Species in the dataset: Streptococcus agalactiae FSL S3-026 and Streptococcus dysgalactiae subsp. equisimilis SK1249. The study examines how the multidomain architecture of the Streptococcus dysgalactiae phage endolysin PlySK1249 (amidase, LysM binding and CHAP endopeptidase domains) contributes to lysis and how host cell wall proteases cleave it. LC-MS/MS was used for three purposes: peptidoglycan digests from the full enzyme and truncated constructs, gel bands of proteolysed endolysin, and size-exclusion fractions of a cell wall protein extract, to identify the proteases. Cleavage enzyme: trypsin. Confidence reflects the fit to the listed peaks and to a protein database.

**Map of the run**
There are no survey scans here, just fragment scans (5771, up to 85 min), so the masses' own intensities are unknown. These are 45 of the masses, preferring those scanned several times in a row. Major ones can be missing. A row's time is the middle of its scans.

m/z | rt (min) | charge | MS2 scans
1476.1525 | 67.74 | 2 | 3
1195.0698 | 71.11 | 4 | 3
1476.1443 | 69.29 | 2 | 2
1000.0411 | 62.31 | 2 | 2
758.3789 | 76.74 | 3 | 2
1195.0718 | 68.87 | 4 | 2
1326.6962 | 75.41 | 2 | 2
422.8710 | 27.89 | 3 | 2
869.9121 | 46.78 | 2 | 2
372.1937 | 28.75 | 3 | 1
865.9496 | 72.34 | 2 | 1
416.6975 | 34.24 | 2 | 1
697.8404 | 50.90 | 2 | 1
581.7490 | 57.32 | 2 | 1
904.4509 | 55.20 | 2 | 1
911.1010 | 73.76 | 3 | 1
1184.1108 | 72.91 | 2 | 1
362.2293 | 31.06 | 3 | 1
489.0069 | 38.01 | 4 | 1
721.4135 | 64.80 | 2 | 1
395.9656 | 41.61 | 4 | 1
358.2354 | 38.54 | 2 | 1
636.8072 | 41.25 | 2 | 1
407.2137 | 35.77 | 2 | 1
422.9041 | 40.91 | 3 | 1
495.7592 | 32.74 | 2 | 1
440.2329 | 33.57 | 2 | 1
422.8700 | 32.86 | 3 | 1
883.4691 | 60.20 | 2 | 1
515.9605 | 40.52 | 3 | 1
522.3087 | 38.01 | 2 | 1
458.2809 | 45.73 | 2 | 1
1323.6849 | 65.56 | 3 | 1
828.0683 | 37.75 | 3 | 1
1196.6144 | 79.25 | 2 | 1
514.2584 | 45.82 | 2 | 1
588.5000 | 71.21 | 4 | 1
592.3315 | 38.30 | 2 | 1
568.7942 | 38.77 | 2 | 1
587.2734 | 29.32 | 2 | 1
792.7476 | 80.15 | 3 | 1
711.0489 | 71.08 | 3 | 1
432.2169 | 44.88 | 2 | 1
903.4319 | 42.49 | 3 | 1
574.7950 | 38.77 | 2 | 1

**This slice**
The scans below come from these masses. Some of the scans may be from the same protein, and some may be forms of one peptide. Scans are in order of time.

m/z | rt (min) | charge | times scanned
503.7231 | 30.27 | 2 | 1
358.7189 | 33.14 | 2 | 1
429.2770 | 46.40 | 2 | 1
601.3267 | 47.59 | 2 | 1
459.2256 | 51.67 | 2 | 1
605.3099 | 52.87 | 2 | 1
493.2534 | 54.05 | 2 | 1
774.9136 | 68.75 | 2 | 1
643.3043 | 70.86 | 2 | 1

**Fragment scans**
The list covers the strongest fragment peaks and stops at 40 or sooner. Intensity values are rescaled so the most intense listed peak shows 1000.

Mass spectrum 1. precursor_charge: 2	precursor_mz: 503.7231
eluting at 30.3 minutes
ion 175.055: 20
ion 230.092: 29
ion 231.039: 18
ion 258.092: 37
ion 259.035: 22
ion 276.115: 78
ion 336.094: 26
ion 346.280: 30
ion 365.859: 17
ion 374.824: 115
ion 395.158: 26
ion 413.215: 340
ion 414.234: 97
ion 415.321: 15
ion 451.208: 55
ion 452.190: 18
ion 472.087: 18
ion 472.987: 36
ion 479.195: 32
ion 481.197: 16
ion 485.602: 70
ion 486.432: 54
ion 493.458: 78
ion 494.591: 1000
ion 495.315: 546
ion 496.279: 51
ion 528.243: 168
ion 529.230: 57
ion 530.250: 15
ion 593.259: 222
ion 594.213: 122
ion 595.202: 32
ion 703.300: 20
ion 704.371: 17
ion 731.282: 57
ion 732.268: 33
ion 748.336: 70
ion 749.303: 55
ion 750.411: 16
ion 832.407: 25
Suggested sequence: (-17.03)-QFGYDHTR
How sure: 99%
Alternative assignments: n/a
Labelled peaks: y3 at 413.215, b4 at 479.195, y4 at 528.243, b5 at 594.213, b6 at 731.282, y6 at 748.336

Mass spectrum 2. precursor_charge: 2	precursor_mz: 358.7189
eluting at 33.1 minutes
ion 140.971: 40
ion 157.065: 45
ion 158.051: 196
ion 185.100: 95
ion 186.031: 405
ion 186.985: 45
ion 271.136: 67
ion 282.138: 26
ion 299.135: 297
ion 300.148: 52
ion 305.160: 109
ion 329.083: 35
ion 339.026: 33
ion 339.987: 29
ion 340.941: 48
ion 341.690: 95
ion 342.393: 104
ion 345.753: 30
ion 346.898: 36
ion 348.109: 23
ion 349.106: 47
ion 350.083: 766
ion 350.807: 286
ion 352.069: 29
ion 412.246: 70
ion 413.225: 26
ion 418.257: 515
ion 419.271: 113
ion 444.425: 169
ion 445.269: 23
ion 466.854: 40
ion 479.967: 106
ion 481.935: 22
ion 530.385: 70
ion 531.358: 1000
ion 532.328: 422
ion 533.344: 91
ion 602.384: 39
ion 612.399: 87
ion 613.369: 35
Suggested sequence: NALISAK
How sure: 85%
Alternative assignments: n/a
Labelled peaks: b3-NH3 at 282.138, b4 at 412.246, y4 at 418.257, y5 at 531.358, y6 at 602.384

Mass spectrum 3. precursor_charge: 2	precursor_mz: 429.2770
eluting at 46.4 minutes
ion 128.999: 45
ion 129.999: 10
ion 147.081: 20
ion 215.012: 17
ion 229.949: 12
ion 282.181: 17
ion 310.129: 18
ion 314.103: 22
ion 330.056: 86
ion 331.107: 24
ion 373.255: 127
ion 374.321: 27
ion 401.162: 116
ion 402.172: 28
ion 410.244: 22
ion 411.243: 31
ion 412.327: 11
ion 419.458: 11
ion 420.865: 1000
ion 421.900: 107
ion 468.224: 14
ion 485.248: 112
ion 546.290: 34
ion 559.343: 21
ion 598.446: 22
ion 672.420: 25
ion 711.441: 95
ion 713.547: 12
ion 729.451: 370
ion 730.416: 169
Suggested sequence: KGIADILK
How sure: 90%
Alternative assignments: KGLADILK (confidence 10%)
These differ only by I and L, which have the same mass.
Labelled peaks, assuming the first: b3-NH3 at 282.181, y5 at 559.343, y6 at 672.420, b7 at 711.441, y7 at 729.451

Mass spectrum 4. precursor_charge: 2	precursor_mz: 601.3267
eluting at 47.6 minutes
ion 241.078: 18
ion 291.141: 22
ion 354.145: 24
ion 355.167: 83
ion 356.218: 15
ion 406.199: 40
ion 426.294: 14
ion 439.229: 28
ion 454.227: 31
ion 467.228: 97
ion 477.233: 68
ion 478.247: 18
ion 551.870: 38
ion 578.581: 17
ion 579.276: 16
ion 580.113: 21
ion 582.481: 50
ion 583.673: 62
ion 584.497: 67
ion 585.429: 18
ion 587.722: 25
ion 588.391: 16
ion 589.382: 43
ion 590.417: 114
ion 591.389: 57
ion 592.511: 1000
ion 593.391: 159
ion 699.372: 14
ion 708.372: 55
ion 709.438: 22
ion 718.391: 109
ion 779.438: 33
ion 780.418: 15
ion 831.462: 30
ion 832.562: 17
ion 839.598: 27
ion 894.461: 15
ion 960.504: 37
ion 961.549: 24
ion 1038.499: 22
Suggested sequence: QIEIQLADGSK
How sure: 99%
Alternative assignments: n/a
Labelled peaks: y4 at 406.199, y5 at 477.233, b7-NH3 at 779.438, y8 at 831.462, b8-NH3 at 894.461, y9 at 960.504

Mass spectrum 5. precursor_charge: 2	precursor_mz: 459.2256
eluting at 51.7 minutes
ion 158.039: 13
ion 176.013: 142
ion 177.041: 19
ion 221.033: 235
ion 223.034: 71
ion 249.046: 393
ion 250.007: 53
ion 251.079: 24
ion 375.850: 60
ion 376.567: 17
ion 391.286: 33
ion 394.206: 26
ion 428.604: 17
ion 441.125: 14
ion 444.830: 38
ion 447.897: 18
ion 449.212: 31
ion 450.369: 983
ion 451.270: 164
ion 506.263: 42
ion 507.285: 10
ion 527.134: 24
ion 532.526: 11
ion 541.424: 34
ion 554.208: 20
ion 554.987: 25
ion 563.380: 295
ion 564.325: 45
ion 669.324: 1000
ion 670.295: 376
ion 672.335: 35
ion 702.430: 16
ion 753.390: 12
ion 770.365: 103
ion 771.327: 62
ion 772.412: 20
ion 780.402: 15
Suggested sequence: FTYDMLK
How sure: 99%
Alternative assignments: n/a
Labelled peaks: y4 at 506.263, y5 at 669.324, y6 at 770.365, b6 at 771.327

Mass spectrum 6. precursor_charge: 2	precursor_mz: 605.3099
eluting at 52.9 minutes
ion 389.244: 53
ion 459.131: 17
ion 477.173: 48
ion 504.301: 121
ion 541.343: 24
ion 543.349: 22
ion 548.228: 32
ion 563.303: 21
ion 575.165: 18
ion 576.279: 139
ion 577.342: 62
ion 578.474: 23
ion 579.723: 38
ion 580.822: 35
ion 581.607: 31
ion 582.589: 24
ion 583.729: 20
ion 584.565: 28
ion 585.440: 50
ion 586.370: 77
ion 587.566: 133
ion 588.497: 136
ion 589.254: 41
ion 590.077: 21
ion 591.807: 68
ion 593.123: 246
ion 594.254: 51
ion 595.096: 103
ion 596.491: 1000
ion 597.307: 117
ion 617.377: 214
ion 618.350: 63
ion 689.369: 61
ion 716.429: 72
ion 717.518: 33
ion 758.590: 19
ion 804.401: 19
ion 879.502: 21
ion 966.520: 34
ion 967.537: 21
Suggested sequence: QDSYVLDTLR
How sure: 90%
Alternative assignments: n/a
Labelled peaks: y3 at 389.244, b4-NH3 at 477.173, y5 at 617.377, y6 at 716.429, y7 at 879.502, y8 at 966.520, y8 isotope at 967.537

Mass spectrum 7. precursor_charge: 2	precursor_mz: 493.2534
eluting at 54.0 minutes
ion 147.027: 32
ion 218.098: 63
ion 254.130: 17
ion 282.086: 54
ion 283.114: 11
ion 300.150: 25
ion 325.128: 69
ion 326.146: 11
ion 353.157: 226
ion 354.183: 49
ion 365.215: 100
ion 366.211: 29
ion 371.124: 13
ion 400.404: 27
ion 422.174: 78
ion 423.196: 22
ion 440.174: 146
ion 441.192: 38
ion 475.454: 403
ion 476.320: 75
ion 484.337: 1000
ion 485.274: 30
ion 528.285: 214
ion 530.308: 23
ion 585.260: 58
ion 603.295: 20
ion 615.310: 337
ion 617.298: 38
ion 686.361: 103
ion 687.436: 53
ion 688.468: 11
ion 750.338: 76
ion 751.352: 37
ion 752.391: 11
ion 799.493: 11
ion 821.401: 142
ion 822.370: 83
Suggested sequence: EGLASYFAK
How sure: 99%
Alternative assignments: n/a
Labelled peaks: b3 at 300.150, y3 at 365.215, y4 at 528.285, b6-H2O at 603.295, y5 at 615.310, y6 at 686.361, b7-H2O at 750.338, b7-H2O isotope at 751.352, b8-H2O at 821.401

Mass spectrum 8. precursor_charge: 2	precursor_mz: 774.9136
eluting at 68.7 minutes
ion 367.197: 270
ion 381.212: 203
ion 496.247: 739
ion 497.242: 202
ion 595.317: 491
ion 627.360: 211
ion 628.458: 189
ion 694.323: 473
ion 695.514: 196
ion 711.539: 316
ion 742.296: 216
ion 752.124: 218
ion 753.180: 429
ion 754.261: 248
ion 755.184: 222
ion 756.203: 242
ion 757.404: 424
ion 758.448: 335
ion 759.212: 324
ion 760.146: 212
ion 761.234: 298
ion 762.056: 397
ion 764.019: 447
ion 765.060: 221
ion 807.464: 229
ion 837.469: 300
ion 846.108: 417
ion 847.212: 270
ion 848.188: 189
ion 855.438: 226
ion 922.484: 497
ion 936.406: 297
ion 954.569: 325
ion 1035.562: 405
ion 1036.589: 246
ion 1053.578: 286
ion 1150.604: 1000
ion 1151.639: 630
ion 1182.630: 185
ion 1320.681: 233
Suggested sequence: EVAVDLDIVVEYGK
How sure: 99%
Alternative assignments: n/a
Labelled peaks: y3 at 367.197, b4-H2O at 381.212, y4 at 496.247, y4 isotope at 497.242, y5 at 595.317, y7 at 807.464, b8 at 855.438, y8 at 922.484, y9 at 1035.562, b10 at 1053.578, y10 at 1150.604, b11 at 1182.630, y12 at 1320.681

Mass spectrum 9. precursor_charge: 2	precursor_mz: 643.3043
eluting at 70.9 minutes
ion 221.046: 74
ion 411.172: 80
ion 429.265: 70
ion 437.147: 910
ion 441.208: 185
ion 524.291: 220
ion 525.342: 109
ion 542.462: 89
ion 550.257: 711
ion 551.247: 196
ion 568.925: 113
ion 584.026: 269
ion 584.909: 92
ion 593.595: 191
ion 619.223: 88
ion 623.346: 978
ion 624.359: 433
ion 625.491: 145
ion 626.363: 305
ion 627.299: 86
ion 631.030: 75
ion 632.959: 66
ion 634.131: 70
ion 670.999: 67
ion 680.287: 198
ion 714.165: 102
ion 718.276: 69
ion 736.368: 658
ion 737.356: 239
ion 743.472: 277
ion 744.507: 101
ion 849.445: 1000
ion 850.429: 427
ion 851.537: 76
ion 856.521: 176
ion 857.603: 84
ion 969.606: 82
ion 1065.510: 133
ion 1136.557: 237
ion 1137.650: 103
Suggested sequence: YGDTLSVISEAM
How sure: 65%
Alternative assignments: n/a
Labelled peaks: b5 at 550.257, b7 at 736.368, b8 at 849.445, b10 at 1065.510, b11 at 1136.557

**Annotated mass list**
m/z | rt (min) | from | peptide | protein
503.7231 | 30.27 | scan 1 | (-17.03)-QFGYDHTR | Matrixin (A0A0H1YZP0)
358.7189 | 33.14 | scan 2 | NALISAK | Host cell surface-exposed lipoprotein (A0A7Z7P5R8)
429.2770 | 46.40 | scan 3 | KGIADILK | rpsH
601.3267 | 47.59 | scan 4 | QIEIQLADGSK | Serine protease (A0AAW3HT93)
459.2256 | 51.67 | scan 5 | FTYDMLK | dppA
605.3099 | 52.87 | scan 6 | QDSYVLDTLR | Uncharacterized protein (A0AB74H7F6)
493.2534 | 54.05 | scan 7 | EGLASYFAK | Type VII secretion system accessory factor EsaA (A0AAW3HUA0)
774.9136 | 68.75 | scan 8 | EVAVDLDIVVEYGK | Stress response regulator gls24 homolog (A0A0H1V561)
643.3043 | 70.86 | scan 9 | YGDTLSVISEAM (uncertain) | LysM domain-containing protein (Q8E7W4), if the peptide is right